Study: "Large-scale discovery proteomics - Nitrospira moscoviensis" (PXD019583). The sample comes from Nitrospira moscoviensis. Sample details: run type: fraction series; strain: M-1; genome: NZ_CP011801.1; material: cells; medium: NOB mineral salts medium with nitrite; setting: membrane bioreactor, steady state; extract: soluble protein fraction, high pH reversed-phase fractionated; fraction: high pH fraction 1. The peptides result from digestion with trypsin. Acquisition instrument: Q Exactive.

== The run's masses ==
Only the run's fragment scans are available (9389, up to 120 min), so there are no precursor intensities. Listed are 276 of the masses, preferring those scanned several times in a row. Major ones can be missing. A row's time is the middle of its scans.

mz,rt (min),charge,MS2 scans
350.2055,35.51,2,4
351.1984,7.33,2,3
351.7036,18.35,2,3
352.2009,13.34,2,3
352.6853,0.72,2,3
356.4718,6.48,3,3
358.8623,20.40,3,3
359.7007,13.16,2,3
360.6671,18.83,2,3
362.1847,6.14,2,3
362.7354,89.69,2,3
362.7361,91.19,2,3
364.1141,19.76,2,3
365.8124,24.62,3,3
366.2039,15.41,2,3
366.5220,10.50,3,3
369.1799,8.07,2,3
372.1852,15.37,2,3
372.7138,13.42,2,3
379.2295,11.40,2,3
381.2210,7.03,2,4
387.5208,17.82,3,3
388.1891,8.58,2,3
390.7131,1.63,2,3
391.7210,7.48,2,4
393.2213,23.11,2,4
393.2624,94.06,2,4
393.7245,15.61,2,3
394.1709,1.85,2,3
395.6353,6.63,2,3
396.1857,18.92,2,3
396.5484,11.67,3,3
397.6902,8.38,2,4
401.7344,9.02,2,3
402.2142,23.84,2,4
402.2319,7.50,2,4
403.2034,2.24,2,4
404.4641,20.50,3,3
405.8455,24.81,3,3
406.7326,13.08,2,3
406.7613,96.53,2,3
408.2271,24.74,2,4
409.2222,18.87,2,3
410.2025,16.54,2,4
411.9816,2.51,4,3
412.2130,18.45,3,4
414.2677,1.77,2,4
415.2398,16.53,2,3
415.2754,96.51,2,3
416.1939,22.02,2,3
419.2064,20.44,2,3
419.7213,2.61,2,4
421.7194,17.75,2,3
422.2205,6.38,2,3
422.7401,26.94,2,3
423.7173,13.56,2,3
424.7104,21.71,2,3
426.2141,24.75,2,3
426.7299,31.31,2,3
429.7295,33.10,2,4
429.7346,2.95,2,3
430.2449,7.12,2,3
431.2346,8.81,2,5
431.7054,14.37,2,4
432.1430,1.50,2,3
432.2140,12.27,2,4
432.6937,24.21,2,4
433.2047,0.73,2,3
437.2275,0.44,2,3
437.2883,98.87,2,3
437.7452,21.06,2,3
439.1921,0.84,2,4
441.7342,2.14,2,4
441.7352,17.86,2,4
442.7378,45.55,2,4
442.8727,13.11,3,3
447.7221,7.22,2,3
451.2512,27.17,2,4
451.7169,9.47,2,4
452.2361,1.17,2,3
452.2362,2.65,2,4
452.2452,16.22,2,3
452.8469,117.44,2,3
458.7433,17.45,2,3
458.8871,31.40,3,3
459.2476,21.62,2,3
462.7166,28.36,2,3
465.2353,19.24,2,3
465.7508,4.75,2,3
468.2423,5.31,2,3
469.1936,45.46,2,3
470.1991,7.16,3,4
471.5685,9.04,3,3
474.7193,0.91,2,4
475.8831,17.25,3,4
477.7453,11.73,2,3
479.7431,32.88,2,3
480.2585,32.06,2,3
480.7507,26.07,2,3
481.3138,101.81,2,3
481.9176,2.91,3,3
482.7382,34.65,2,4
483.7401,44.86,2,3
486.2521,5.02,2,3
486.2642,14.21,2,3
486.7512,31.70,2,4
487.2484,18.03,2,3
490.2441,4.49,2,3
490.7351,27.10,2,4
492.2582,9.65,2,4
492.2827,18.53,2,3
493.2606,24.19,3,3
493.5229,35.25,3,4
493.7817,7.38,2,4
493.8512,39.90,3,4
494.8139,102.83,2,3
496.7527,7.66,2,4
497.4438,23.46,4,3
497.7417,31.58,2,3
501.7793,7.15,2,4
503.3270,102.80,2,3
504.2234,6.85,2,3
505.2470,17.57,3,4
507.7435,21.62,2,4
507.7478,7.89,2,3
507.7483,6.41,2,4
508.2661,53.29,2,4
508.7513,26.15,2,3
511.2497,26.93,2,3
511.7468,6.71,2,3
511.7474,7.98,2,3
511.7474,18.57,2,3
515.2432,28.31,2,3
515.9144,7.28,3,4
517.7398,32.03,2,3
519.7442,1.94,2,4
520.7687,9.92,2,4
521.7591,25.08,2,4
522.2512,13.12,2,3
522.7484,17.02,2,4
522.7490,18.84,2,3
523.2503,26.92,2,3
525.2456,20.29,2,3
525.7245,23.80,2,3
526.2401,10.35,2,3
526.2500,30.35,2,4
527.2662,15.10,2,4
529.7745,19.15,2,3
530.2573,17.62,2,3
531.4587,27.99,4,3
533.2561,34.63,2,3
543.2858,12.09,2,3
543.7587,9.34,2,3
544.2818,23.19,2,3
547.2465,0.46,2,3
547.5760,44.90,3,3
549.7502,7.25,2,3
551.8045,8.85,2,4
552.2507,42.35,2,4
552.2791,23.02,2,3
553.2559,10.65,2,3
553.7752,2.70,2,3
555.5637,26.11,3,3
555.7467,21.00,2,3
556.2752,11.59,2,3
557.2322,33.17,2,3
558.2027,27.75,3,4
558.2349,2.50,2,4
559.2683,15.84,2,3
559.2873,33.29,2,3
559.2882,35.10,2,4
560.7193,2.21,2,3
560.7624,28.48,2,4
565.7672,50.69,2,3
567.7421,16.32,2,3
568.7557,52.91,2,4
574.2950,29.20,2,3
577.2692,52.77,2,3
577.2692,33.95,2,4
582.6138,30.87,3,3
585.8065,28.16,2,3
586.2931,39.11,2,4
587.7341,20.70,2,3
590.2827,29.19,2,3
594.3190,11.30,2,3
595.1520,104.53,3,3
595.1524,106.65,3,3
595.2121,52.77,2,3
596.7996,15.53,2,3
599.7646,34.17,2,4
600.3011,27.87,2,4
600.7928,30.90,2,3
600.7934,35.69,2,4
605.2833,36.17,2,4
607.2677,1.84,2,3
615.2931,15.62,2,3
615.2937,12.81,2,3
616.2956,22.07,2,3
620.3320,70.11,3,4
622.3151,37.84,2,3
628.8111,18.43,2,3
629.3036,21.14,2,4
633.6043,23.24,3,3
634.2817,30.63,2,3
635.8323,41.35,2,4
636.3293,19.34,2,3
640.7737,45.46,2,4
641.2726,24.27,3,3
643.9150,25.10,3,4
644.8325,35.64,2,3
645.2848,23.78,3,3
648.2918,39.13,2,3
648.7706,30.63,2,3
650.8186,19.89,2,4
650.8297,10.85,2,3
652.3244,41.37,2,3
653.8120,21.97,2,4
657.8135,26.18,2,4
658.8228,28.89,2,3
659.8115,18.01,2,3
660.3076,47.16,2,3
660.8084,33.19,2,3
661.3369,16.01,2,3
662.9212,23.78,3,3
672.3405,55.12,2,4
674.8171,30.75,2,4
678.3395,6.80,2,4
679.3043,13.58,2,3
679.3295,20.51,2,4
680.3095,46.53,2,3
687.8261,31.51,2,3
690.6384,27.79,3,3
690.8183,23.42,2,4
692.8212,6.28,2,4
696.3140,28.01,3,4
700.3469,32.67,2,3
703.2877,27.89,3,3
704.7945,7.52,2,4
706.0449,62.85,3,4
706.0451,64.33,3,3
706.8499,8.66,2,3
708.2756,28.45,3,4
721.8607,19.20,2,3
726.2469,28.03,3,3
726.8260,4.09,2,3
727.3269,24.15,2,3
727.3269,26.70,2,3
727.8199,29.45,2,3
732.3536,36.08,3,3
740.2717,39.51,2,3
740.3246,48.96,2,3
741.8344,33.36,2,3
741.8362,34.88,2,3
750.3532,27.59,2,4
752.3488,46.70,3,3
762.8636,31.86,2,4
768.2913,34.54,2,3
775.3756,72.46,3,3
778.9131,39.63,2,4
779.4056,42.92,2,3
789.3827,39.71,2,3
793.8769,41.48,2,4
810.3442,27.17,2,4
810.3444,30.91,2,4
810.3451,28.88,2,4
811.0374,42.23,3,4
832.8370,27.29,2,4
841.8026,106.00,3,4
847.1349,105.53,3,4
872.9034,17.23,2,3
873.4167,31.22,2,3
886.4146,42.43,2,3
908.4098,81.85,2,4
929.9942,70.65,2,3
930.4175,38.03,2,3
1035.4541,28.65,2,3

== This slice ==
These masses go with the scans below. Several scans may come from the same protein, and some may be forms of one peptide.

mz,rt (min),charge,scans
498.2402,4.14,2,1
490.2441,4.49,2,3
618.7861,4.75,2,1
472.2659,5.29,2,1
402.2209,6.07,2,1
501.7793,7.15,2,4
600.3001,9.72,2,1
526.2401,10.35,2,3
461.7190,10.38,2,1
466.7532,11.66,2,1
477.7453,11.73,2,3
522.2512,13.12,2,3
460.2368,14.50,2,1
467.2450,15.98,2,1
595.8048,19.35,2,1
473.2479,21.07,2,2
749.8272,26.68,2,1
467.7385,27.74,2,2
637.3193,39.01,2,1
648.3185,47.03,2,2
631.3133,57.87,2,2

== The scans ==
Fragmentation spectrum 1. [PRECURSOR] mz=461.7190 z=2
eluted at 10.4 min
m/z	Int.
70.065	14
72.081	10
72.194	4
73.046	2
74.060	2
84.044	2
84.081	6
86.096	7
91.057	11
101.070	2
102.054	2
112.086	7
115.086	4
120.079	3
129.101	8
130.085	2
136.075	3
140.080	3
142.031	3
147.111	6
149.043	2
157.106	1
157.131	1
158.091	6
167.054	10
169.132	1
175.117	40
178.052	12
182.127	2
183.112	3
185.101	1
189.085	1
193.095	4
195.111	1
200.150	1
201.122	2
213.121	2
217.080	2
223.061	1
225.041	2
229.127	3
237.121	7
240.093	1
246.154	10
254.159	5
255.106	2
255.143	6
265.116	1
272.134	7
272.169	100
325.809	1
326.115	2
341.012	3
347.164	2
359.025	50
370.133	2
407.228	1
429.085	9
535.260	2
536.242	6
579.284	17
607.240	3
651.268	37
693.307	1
Rank 1: TYDRDPR
Match probability: 0.85
Alternative assignments: something unlisted (confidence 0.15)
Protein: Glutamine synthetase (glnA, A0A0K2G9R8)
Fragment annotation: imm P = 70.065, a1 = 74.060, imm R-17 = 112.086, imm Y = 136.075, y1-18 = 157.106, y1-17 = 158.091, y1 = 175.117, a2 = 237.121, y2-18 = 254.159, y2-17 = 255.143, b2 = 265.116, int DR = 272.134, y2 = 272.169, b4 = 536.242, b5 = 651.268

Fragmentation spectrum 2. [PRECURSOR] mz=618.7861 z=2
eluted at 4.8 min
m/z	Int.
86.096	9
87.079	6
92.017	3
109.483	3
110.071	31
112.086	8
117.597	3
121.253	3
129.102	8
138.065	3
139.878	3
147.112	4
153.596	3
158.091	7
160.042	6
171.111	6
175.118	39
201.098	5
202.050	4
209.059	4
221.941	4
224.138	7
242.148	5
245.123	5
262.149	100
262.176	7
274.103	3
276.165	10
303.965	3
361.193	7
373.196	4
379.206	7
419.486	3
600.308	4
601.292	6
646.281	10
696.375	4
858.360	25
Rank 1: QLHPDANNGDR
Match probability: 0.65
Alternative assignments: something unlisted (confidence 0.35)
Protein: J domain-containing protein (NITMOv2_2097, A0A0K2GCD5), if the peptide is right
Fragment annotation: imm L/I = 86.096, imm H = 110.071, imm R-17 = 112.086, y1-17 = 158.091, y1 = 175.118, b2-18 = 224.138, b2 = 242.148, b3-18 = 361.193, b3 = 379.206, y6 = 646.281, y8 = 858.360

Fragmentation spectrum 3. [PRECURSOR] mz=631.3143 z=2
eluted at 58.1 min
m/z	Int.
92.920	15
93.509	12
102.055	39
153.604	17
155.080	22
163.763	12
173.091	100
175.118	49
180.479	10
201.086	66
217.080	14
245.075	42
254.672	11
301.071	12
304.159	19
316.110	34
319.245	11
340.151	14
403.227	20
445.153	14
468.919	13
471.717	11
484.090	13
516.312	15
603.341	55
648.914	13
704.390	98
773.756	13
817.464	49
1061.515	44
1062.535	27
Rank 1: AEDELTSLVER
Match probability: 0.99
Protein: Uncharacterized protein (NITMOv2_3097, A0A0K2GEW9)
Fragment annotation: imm E = 102.055, a2 = 173.091, y1 = 175.118, b2 = 201.086, int ED-28 = 217.080, int ED = 245.075, y2 = 304.159, b3 = 316.110, y3 = 403.227, b4 = 445.153, y4 = 516.312, y5 = 603.341, y6 = 704.390, y7 = 817.464

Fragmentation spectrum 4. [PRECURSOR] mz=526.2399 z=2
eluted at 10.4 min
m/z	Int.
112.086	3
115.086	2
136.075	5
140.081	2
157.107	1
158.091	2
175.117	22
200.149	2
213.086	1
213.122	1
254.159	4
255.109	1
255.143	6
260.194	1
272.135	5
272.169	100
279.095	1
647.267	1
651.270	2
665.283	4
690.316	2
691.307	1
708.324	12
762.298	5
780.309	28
Against scan 1, this peptide measures about 129.04 Da heavier. Shared peaks include scan 1's y1 and y2. Moved by the same mass: scan 1's b4 to 665.283 (b5 here), b5 to 780.309 (b6 here).
Rank 1: ETYDRDPR
Match probability: 0.90
Protein: Glutamine synthetase (glnA, A0A0K2G9R8)
Fragment annotation: imm R-17 = 112.086, imm Y = 136.075, y1-18 = 157.107, y1-17 = 158.091, y1 = 175.117, b2-18 = 213.086, y2-18 = 254.159, y2-17 = 255.143, int DR = 272.135, y2 = 272.169, int YD = 279.095, b5-18 = 647.267, b5 = 665.283, b6-18 = 762.298, b6 = 780.309

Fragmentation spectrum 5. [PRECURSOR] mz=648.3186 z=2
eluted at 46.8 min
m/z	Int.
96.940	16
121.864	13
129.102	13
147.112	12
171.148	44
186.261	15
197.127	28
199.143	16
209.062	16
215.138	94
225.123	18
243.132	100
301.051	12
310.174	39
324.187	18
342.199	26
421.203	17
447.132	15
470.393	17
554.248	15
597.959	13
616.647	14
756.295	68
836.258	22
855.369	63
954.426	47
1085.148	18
Rank 1: ELVVVSDDEYK
Match probability: 0.99
Protein: Nucleotide-binding protein NITMOv2_0611 (NITMOv2_0611, A0A0K2G8W6)
Fragment annotation: y1-18 = 129.102, y1 = 147.112, int VV-28 = 171.148, int VV = 199.143, a2 = 215.138, b2-18 = 225.123, b2 = 243.132, y2 = 310.174, b3-18 = 324.187, b3 = 342.199, y3-18 = 421.203, int SDDE = 447.132, y4 = 554.248, y6 = 756.295, y7 = 855.369, y8 = 954.426

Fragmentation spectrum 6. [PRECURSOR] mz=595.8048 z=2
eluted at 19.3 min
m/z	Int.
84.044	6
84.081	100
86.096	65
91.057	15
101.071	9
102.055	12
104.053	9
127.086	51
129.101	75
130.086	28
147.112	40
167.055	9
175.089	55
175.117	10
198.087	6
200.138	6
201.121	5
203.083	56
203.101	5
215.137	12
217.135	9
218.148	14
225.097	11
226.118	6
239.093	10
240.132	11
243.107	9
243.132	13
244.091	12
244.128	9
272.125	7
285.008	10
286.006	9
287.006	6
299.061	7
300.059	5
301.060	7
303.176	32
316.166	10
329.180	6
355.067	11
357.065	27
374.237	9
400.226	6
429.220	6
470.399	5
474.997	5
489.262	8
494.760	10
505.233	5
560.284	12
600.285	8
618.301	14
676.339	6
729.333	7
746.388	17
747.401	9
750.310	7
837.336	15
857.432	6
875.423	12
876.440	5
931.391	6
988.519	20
Rank 1: AMLEKEDNLK
Match probability: 0.99
Protein: DNA polymerase III subunit gamma/tau (dnaX, A0A0K2G706)
Fragment annotation: imm E-18 = 84.044, imm K-17 = 84.081, imm L/I = 86.096, imm E = 102.055, imm M = 104.053, y1-18 = 129.101, y1-17 = 130.086, y1 = 147.112, a2 = 175.089, b2 = 203.083, b3 = 316.166, y3 = 374.237, y7-18(2+) = 429.220, y4 = 489.262, y8(2+) = 494.760, y9(2+) = 560.284, y5 = 618.301, y7-18 = 857.432, y8 = 988.519

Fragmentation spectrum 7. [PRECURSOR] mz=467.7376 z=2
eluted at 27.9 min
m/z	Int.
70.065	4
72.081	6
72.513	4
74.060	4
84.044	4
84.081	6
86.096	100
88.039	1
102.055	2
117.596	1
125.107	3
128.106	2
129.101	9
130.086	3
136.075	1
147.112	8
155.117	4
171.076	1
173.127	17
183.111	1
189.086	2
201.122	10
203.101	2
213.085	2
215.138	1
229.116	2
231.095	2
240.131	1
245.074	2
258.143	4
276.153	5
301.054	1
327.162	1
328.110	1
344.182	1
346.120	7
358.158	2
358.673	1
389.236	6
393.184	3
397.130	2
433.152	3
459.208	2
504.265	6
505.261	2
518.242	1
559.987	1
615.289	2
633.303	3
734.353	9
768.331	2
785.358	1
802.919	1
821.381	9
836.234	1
Rank 1: LSTEDLEK
Match probability: 0.99
Protein: DNA mismatch repair protein MutL (mutL, A0A0K2GGW3)
Fragment annotation: imm T = 74.060, imm E-18 = 84.044, imm K-17 = 84.081, imm L/I = 86.096, imm D = 88.039, imm E = 102.055, y1-18 = 129.101, y1-17 = 130.086, y1 = 147.112, int ST-18 = 171.076, a2 = 173.127, b2-18 = 183.111, int ST = 189.086, b2 = 201.122, int TE-28 = 203.101, int TE-18 = 213.085, int DL = 229.116, int TE = 231.095, int ED = 245.074, y2-18 = 258.143, y2 = 276.153, int TED-18 = 328.110, int TED = 346.120, int EDL = 358.158, y6-18(2+) = 358.673, y3 = 389.236, int STED = 433.152, int TEDL = 459.208, y4 = 504.265, y5-18 = 615.289, y5 = 633.303, y6 = 734.353, y7 = 821.381

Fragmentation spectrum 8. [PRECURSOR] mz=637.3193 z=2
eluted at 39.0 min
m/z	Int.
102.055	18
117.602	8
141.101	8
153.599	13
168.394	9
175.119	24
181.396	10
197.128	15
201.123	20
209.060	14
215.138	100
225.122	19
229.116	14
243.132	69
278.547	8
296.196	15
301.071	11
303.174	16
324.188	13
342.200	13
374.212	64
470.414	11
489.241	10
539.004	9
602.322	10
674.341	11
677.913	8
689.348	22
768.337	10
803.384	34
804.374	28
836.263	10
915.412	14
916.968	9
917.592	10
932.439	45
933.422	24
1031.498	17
Rank 1: ELVENSLDAGAR
Match probability: 0.99
Protein: DNA mismatch repair protein MutL (mutL, A0A0K2GGW3)
Fragment annotation: a1 = 102.055, y1 = 175.119, int SL = 201.123, a2 = 215.138, b2-18 = 225.122, int VE = 229.116, b2 = 243.132, y3 = 303.174, b3-18 = 324.188, b3 = 342.200, y4 = 374.212, y5 = 489.241, y6 = 602.322, y7 = 689.348, y8 = 803.384, y9-17 = 915.412, y9 = 932.439, y10 = 1031.498

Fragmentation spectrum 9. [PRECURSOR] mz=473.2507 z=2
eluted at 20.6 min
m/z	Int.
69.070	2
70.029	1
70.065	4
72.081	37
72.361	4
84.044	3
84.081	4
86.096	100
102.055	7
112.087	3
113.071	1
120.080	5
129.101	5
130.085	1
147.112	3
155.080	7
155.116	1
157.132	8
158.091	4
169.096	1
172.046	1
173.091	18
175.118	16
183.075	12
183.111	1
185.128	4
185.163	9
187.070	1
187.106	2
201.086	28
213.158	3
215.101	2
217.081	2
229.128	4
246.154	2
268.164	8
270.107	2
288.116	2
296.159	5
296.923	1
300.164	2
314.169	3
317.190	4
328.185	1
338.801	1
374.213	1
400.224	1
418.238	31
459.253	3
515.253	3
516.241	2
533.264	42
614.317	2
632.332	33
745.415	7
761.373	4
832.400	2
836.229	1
Rank 1: EAIVDTAAR
Match probability: 0.99
Protein: YkgJ family cysteine cluster protein (NITMOv2_4348, A0A0K2GIM8)
Fragment annotation: imm V = 72.081, imm E-18 = 84.044, imm L/I = 86.096, a1 = 102.055, imm R-17 = 112.087, int AI-28 = 157.132, y1-17 = 158.091, a2 = 173.091, y1 = 175.118, b2-18 = 183.075, int AI = 185.128, int IV-28 = 185.163, int VD-28 = 187.106, b2 = 201.086, int IV = 213.158, int VD = 215.101, int DT = 217.081, y2-17 = 229.128, y2 = 246.154, int DTA-18 = 270.107, int DTA = 288.116, b3-18 = 296.159, y3-17 = 300.164, b3 = 314.169, y3 = 317.190, int IVD = 328.185, y4-18 = 400.224, y4 = 418.238, y5-18 = 515.253, y5-17 = 516.241, y5 = 533.264, y6-18 = 614.317, y6 = 632.332, y7 = 745.415

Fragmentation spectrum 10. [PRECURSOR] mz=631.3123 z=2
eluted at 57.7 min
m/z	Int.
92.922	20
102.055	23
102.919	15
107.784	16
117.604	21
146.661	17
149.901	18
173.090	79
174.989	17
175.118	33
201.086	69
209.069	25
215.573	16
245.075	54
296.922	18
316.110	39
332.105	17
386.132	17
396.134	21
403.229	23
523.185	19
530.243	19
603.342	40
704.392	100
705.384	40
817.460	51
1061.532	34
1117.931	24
The same precursor as scan 3 and at about the same time. The peaks in common include scan 3's b2, b3, y1, y3, y5, y6 and y7.
Rank 1: AEDELTSLVER
Match probability: 0.99
Protein: Uncharacterized protein (NITMOv2_3097, A0A0K2GEW9)
Fragment annotation: imm E = 102.055, a2 = 173.090, y1 = 175.118, b2 = 201.086, int ED = 245.075, b3 = 316.110, y3 = 403.229, y5 = 603.342, y6 = 704.392, y7 = 817.460, y9 = 1061.532

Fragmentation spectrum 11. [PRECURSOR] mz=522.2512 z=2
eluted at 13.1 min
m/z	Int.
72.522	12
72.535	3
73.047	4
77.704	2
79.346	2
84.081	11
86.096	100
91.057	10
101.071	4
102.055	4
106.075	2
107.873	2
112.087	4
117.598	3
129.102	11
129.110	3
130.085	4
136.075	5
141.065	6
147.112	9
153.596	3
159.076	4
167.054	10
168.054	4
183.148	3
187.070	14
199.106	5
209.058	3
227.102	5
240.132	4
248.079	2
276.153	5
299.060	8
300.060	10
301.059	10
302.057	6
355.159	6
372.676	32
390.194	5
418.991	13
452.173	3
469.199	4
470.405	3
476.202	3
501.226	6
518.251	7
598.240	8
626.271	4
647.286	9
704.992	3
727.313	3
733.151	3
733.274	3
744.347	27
Rank 1: ADLPEQNEK
Match probability: 0.99
Protein: Protein HflC (hflC, A0A0K2GHW4)
Fragment annotation: imm K-17 = 84.081, imm L/I = 86.096, imm Q = 101.071, imm E = 102.055, y1-18 = 129.102, y1-17 = 130.085, y1 = 147.112, a2 = 159.076, b2 = 187.070, int PE-28 = 199.106, int PE = 227.102, y2 = 276.153, int PEQ = 355.159, y6(2+) = 372.676, y3 = 390.194, int PEQN = 469.199, y4-17 = 501.226, y4 = 518.251, int PEQNE = 598.240, y6-17 = 727.313, y6 = 744.347

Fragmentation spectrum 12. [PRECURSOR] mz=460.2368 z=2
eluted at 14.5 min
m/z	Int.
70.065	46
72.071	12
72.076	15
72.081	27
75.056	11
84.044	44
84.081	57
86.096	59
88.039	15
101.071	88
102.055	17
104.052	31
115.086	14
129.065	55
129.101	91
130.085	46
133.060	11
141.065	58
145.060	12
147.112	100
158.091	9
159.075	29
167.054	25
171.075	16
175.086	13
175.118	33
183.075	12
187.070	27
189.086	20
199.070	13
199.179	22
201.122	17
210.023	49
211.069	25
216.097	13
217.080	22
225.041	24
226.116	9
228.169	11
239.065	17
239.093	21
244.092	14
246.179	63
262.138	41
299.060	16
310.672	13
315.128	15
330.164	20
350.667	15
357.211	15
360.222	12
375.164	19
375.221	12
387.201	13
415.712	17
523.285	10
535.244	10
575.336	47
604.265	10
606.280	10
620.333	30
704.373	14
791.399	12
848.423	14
Rank 1: AGSESLEVK
Match probability: 0.99
Protein: Putative Nudix hydrolase, MutT family (NITMOv2_2319, A0A0K2GCZ2)
Fragment annotation: imm V = 72.081, imm E-18 = 84.044, imm K-17 = 84.081, imm L/I = 86.096, a2 = 101.071, imm E = 102.055, b2 = 129.065, y1-18 = 129.101, y1-17 = 130.085, y1 = 147.112, b3 = 216.097, y2-18 = 228.169, y2 = 246.179, int ESL = 330.164, y3-18 = 357.211, y3 = 375.221, y7-18(2+) = 387.201, y8-18(2+) = 415.712, y5 = 575.336, y6 = 704.373, y7 = 791.399, y8 = 848.423

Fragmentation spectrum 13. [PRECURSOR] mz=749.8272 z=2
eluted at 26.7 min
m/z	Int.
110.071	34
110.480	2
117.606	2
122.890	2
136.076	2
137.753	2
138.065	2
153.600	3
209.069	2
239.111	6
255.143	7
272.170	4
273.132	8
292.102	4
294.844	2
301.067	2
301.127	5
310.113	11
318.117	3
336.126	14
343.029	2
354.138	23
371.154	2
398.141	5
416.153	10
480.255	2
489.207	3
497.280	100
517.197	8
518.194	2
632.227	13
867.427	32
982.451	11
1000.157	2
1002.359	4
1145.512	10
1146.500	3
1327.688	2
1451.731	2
Rank 1: DTHYDPASDPGAPR
Match probability: 0.90
Protein: EVE domain-containing protein (NITMOv2_4415, A0A0K2GIL6)
Fragment annotation: imm H = 110.071, imm Y = 136.076, int TH = 239.111, y2-17 = 255.143, y2 = 272.170, int HY-28 = 273.132, int HY = 301.127, b3-18 = 336.126, b3 = 354.138, int DPAS = 371.154, int HYD = 416.153, y5-17 = 480.255, a4 = 489.207, y5 = 497.280, b4 = 517.197, b5 = 632.227, y9 = 867.427, y10 = 982.451, y11 = 1145.512

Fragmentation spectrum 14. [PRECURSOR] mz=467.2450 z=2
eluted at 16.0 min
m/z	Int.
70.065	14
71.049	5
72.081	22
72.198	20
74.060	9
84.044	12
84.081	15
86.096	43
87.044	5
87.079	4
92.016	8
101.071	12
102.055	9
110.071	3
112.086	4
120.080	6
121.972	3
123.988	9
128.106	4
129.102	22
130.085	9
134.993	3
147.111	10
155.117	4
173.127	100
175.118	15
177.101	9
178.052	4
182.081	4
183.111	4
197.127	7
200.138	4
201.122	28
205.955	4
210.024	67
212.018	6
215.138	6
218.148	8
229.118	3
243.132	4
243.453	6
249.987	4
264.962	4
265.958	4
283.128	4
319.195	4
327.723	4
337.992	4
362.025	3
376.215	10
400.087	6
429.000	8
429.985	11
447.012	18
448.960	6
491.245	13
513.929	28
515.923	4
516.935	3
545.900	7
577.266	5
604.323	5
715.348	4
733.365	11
Rank 1: TVELN(deam)GTAK
Match probability: 0.99
Protein: Membrane-bound lytic murein transglycosylase C (mltC, A0A0K2GB66)
Fragment annotation: imm V = 72.081, a1 = 74.060, imm E-18 = 84.044, imm K-17 = 84.081, imm L/I = 86.096, imm E = 102.055, y1-18 = 129.102, y1-17 = 130.085, y1 = 147.111, a2 = 173.127, b2-18 = 183.111, y2-18 = 200.138, b2 = 201.122, y2 = 218.148, y3 = 319.195, y4 = 376.215, y5 = 491.245, y6 = 604.323, y7 = 733.365

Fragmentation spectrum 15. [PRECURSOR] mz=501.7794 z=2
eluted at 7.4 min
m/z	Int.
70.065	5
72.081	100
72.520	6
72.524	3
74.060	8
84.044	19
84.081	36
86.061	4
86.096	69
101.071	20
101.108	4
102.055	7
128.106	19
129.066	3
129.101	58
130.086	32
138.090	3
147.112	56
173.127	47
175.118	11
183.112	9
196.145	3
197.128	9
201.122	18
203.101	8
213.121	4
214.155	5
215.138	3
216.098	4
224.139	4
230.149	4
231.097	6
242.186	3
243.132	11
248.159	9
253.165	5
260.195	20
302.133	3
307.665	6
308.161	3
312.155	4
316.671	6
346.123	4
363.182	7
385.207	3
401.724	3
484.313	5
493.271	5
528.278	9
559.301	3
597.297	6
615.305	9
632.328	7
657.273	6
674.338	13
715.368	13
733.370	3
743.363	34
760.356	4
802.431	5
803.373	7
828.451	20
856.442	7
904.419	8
Rank 1: LREESQLK
Match probability: 0.98
Protein: EVE domain-containing protein (NITMOv2_4415, A0A0K2GIL6)
Fragment annotation: imm E-18 = 84.044, imm K-17 = 84.081, imm L/I = 86.096, imm Q = 101.071, imm K = 101.108, imm E = 102.055, y1-18 = 129.101, y1-17 = 130.086, y1 = 147.112, y2-18 = 242.186, b2-17 = 253.165, y2 = 260.195, b5(2+) = 308.161, int EES = 346.123, b6-18(2+) = 363.182, precursor-17(2+) = 493.271, b4 = 528.278, b5-18 = 597.297, b5 = 615.305, a6 = 715.368, y6 = 733.370, b6 = 743.363, a7 = 828.451, b7 = 856.442

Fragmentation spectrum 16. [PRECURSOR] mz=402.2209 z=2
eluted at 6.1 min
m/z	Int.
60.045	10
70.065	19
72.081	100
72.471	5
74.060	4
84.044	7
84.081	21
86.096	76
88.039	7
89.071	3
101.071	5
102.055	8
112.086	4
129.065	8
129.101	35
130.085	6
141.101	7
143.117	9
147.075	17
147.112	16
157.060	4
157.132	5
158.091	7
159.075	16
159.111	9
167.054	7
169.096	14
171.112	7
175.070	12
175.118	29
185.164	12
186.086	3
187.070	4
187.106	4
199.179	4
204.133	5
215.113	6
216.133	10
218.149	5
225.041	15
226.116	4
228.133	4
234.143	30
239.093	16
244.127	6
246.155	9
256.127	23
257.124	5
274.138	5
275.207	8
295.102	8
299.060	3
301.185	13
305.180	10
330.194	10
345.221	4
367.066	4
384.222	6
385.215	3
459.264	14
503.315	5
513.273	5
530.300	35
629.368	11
Rank 1: SSVANAVR
Match probability: 0.99
Protein: Chromosomal partitioning protein ParB (parB, A0A0K2G720)
Fragment annotation: a1 = 60.045, imm V = 72.081, imm R-17 = 112.086, a2 = 147.075, b2-18 = 157.060, y1-17 = 158.091, b2 = 175.070, y1 = 175.118, b3-18 = 256.127, int ANA = 257.124, b3 = 274.138, y3 = 345.221, y4 = 459.264, y5-17 = 513.273, y5 = 530.300, y6 = 629.368

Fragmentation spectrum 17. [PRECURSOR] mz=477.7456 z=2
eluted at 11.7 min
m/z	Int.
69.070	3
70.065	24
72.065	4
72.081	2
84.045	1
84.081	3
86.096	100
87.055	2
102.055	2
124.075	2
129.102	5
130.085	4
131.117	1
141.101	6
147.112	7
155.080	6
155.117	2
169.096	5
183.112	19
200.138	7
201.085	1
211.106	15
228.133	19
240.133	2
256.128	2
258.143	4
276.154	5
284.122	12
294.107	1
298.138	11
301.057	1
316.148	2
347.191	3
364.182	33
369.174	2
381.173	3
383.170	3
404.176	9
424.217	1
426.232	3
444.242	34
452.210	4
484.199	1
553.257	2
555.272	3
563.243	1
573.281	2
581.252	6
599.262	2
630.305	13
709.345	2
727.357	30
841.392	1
Rank 1: INPGEPAEK
Match probability: 0.99
Protein: Glutamine synthetase (glnA, A0A0K2G9R8)
Fragment annotation: imm P = 70.065, imm E-18 = 84.045, imm K-17 = 84.081, imm L/I = 86.096, imm N = 87.055, imm E = 102.055, y1-18 = 129.102, y1-17 = 130.085, int PA-28 = 141.101, y1 = 147.112, int PG = 155.080, int PA = 169.096, a2 = 200.138, int AE = 201.085, b2-17 = 211.106, b2 = 228.133, y2-18 = 258.143, y2 = 276.154, int PGE = 284.122, int EPA = 298.138, y3 = 347.191, y7(2+) = 364.182, int PGEP = 381.173, y4-18 = 426.232, y4 = 444.242, int PGEPA = 452.210, y5-18 = 555.272, y5 = 573.281, int PGEPAE = 581.252, y6 = 630.305, y7-18 = 709.345, y7 = 727.357, y8 = 841.392

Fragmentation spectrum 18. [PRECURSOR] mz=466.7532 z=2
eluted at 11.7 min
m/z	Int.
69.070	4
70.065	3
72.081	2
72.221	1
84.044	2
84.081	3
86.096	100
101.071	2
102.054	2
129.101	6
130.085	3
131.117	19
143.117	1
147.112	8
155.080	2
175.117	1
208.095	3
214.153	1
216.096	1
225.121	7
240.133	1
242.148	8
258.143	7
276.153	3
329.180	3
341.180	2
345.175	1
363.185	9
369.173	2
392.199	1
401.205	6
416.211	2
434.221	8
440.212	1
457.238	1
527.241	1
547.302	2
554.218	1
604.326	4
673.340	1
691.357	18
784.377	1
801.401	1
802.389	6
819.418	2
Rank 1: IQSGLASEK
Match probability: 0.99
Protein: Nucleotide-binding protein NITMOv2_0611 (NITMOv2_0611, A0A0K2G8W6)
Fragment annotation: imm E-18 = 84.044, imm K-17 = 84.081, imm L/I = 86.096, imm Q = 101.071, imm E = 102.054, y1-18 = 129.101, y1-17 = 130.085, y1 = 147.112, a2 = 214.153, int QS = 216.096, b2-17 = 225.121, b2 = 242.148, y2-18 = 258.143, y2 = 276.153, b3 = 329.180, y3-18 = 345.175, y3 = 363.185, b4-17 = 369.173, y8-18(2+) = 401.205, y4-18 = 416.211, y4 = 434.221, y5 = 547.302, y6 = 604.326, y7-18 = 673.340, y7 = 691.357, y8-18 = 801.401, y8-17 = 802.389, y8 = 819.418

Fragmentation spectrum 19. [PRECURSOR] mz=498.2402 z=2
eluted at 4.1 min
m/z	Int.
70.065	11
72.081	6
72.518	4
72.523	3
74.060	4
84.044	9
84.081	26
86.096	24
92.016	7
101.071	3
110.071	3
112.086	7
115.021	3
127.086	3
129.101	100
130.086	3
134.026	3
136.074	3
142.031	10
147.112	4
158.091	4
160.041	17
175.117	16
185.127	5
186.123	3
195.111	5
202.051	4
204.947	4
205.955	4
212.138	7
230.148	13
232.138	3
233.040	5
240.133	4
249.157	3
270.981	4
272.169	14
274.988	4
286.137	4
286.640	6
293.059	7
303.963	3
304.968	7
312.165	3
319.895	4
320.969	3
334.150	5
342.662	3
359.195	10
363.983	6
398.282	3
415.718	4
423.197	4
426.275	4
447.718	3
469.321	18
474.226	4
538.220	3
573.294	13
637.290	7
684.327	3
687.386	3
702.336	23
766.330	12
Rank 1: TKEVDTM(ox)R
Match probability: 0.99
Protein: Glutamine synthetase (glnA, A0A0K2G9R8)
Fragment annotation: imm V = 72.081, a1 = 74.060, imm E-18 = 84.044, imm K-17 = 84.081, imm R-17 = 112.086, y1-17 = 158.091, y1 = 175.117, b2-18 = 212.138, b2 = 230.148, b3 = 359.195, y7-64(2+) = 415.718, y3 = 423.197, y7(2+) = 447.718, y4-64 = 474.226, y4 = 538.220, b5 = 573.294, y5 = 637.290, y6-64 = 702.336, y6 = 766.330

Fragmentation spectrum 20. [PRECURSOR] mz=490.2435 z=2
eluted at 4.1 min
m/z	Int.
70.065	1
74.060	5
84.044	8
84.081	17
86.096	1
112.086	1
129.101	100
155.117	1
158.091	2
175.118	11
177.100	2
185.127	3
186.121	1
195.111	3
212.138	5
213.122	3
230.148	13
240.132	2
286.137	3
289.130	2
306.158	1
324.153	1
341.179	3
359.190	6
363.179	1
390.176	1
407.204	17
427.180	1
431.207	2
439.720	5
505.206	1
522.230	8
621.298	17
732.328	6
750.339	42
Relative to scan 19, this peptide measures about 15.99 Da lighter. Shared peaks include scan 19's b2, b3 and y1. Shifted by that mass, divided by the ion's charge: scan 19's y3 to 407.204, y4 to 522.230, y5 to 621.298, y6 to 750.339, y7(2+) to 439.720.
Rank 1: TKEVDTMR
Match probability: 0.99
Protein: Glutamine synthetase (glnA, A0A0K2G9R8)
Fragment annotation: a1 = 74.060, imm E-18 = 84.044, imm K-17 = 84.081, imm R-17 = 112.086, y1-17 = 158.091, y1 = 175.118, b2-18 = 212.138, b2-17 = 213.122, b2 = 230.148, y2-17 = 289.130, y2 = 306.158, b3-18 = 341.179, b3 = 359.190, y3-17 = 390.176, y3 = 407.204, y7-17(2+) = 431.207, y7(2+) = 439.720, y4-17 = 505.206, y4 = 522.230, y5 = 621.298, y6-18 = 732.328, y6 = 750.339

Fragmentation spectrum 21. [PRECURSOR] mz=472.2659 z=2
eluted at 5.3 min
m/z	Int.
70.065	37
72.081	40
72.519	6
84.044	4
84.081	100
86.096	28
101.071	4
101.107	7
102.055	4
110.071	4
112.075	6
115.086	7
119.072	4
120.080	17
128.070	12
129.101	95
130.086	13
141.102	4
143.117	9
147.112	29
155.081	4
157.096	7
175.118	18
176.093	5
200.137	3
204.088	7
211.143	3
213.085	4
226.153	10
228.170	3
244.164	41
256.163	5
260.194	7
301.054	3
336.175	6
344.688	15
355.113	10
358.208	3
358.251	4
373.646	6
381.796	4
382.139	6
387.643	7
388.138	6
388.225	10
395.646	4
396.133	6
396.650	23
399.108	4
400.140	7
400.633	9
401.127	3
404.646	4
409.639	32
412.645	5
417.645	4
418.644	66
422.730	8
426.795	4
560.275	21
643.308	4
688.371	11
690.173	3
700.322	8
Rank 1: VGVKGDGGVR
Match probability: 0.99
Protein: PDZ domain-containing protein (NITMOv2_0141, A0A0K2G6I2)
Fragment annotation: imm V = 72.081, imm K-17 = 84.081, imm K = 101.107, a2 = 129.101, b2 = 157.096, y1 = 175.118, a3 = 228.170, b3 = 256.163, y7-17(2+) = 336.175, y7(2+) = 344.688, y4 = 388.225, y9(2+) = 422.730, y6 = 560.275, y7 = 688.371

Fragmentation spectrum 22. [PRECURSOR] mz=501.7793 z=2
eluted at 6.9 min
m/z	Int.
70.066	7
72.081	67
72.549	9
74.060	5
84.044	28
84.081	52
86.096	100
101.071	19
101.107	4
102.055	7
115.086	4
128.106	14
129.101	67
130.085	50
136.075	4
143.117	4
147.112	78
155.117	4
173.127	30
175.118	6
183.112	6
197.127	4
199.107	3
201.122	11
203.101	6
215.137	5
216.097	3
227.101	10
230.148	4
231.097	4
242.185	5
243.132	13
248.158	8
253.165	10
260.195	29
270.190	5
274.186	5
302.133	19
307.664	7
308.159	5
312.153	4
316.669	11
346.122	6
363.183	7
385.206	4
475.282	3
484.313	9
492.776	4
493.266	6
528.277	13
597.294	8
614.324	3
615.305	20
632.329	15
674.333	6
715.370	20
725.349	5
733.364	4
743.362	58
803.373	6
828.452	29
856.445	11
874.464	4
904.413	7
Same precursor as scan 15 and at about the same time. The peaks in common include that scan's b4, b5, b5(2+), b6, b7, y1, y2 and y6.
Rank 1: LREESQLK
Match probability: 0.98
Protein: EVE domain-containing protein (NITMOv2_4415, A0A0K2GIL6)
Fragment annotation: imm E-18 = 84.044, imm K-17 = 84.081, imm L/I = 86.096, imm Q = 101.071, imm K = 101.107, imm E = 102.055, y1-18 = 129.101, y1-17 = 130.085, y1 = 147.112, int SQ = 216.097, y2-18 = 242.185, b2-17 = 253.165, y2 = 260.195, b2 = 270.190, b5(2+) = 308.159, int EES = 346.122, b6-18(2+) = 363.183, y4 = 475.282, precursor-18(2+) = 492.776, precursor-17(2+) = 493.266, b4 = 528.277, b5-18 = 597.294, b5 = 615.305, a6 = 715.370, b6-18 = 725.349, y6 = 733.364, b6 = 743.362, a7 = 828.452, b7 = 856.445

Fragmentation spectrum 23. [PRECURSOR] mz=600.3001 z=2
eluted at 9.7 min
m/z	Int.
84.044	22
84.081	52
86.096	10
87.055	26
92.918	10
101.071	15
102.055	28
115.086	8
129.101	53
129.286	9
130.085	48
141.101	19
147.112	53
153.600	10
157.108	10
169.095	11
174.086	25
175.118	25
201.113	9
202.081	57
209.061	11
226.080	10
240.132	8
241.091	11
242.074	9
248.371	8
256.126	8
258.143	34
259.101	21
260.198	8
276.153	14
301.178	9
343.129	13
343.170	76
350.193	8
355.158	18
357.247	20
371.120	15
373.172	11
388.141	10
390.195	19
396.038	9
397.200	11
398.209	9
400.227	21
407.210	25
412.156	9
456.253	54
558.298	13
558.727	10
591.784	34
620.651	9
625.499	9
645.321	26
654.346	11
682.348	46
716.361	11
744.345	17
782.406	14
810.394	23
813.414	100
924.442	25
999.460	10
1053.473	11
Against scan 11, the neutral mass is about 156.10 Da heavier. Recurring here: that scan's y1, y2, y3 and y6. Moved by the same mass: scan 11's b2 to 343.170 (b3 here).
Rank 1: RADLPEQNEK
Match probability: 0.99
Protein: Protein HflC (hflC, A0A0K2GHW4)
Fragment annotation: imm E-18 = 84.044, imm K-17 = 84.081, imm L/I = 86.096, imm N = 87.055, imm Q = 101.071, imm E = 102.055, y1-18 = 129.101, y1-17 = 130.085, y1 = 147.112, y2-18 = 258.143, y2 = 276.153, b3 = 343.170, int PEQ = 355.158, y3-17 = 373.172, y3 = 390.195, b4 = 456.253, precursor-17(2+) = 591.784, b6 = 682.348, y6 = 744.345, b8 = 924.442

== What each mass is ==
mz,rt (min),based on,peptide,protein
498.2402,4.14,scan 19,TKEVDTM(ox)R,glnA
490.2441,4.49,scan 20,TKEVDTMR,glnA
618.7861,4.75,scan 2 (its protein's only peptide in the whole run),QLHPDANNGDR (uncertain),"J domain-containing protein (A0A0K2GCD5), if the peptide is right (rests on one peptide)"
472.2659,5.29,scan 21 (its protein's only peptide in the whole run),VGVKGDGGVR,PDZ domain-containing protein (A0A0K2G6I2) (rests on one peptide)
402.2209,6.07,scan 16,SSVANAVR,parB
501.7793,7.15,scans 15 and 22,LREESQLK,EVE domain-containing protein (A0A0K2GIL6)
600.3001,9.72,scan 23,RADLPEQNEK,hflC
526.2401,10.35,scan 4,ETYDRDPR,glnA
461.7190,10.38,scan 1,TYDRDPR,glnA
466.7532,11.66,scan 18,IQSGLASEK,Nucleotide-binding protein NITMOv2_0611 (A0A0K2G8W6)
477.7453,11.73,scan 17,INPGEPAEK,glnA
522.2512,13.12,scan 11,ADLPEQNEK,hflC
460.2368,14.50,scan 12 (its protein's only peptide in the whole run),AGSESLEVK,"Putative Nudix hydrolase, MutT family (A0A0K2GCZ2) (rests on one peptide)"
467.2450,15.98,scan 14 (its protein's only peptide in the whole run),TVELN(deam)GTAK,mltC (rests on one peptide)
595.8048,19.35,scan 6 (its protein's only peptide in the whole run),AMLEKEDNLK,dnaX (rests on one peptide)
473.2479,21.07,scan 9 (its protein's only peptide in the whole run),EAIVDTAAR,YkgJ family cysteine cluster protein (A0A0K2GIM8) (rests on one peptide)
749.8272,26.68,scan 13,DTHYDPASDPGAPR,EVE domain-containing protein (A0A0K2GIL6)
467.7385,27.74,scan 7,LSTEDLEK,mutL
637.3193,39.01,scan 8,ELVENSLDAGAR,mutL
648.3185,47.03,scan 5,ELVVVSDDEYK,Nucleotide-binding protein NITMOv2_0611 (A0A0K2G8W6)
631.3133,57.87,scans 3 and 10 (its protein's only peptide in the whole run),AEDELTSLVER,Uncharacterized protein (A0A0K2GEW9) (rests on one peptide)

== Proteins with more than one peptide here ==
- Scans 1, 4, 17, 19 and 20: 4 peptides of Glutamine synthetase (glnA, A0A0K2G9R8). These scans cover residues 99-106, 386-394 and 448-455 of its 469 residues.
- Scans 5 and 18: 2 peptides of Nucleotide-binding protein NITMOv2_0611 (NITMOv2_0611, A0A0K2G8W6). These scans cover residues 50-60 and 101-109 of its 165 residues.
- Scans 7 and 8: 2 peptides of DNA mismatch repair protein MutL (mutL, A0A0K2GGW3). These scans cover residues 35-46 and 579-586 of its 593 residues.
- Scans 11 and 23: 2 peptides of Protein HflC (hflC, A0A0K2GHW4). These scans cover residues 170-179 of its 286 residues.
- Scans 13, 15 and 22: 2 peptides of EVE domain-containing protein (NITMOv2_4415, A0A0K2GIL6). These scans cover residues 93-106 and 127-134 of its 164 residues.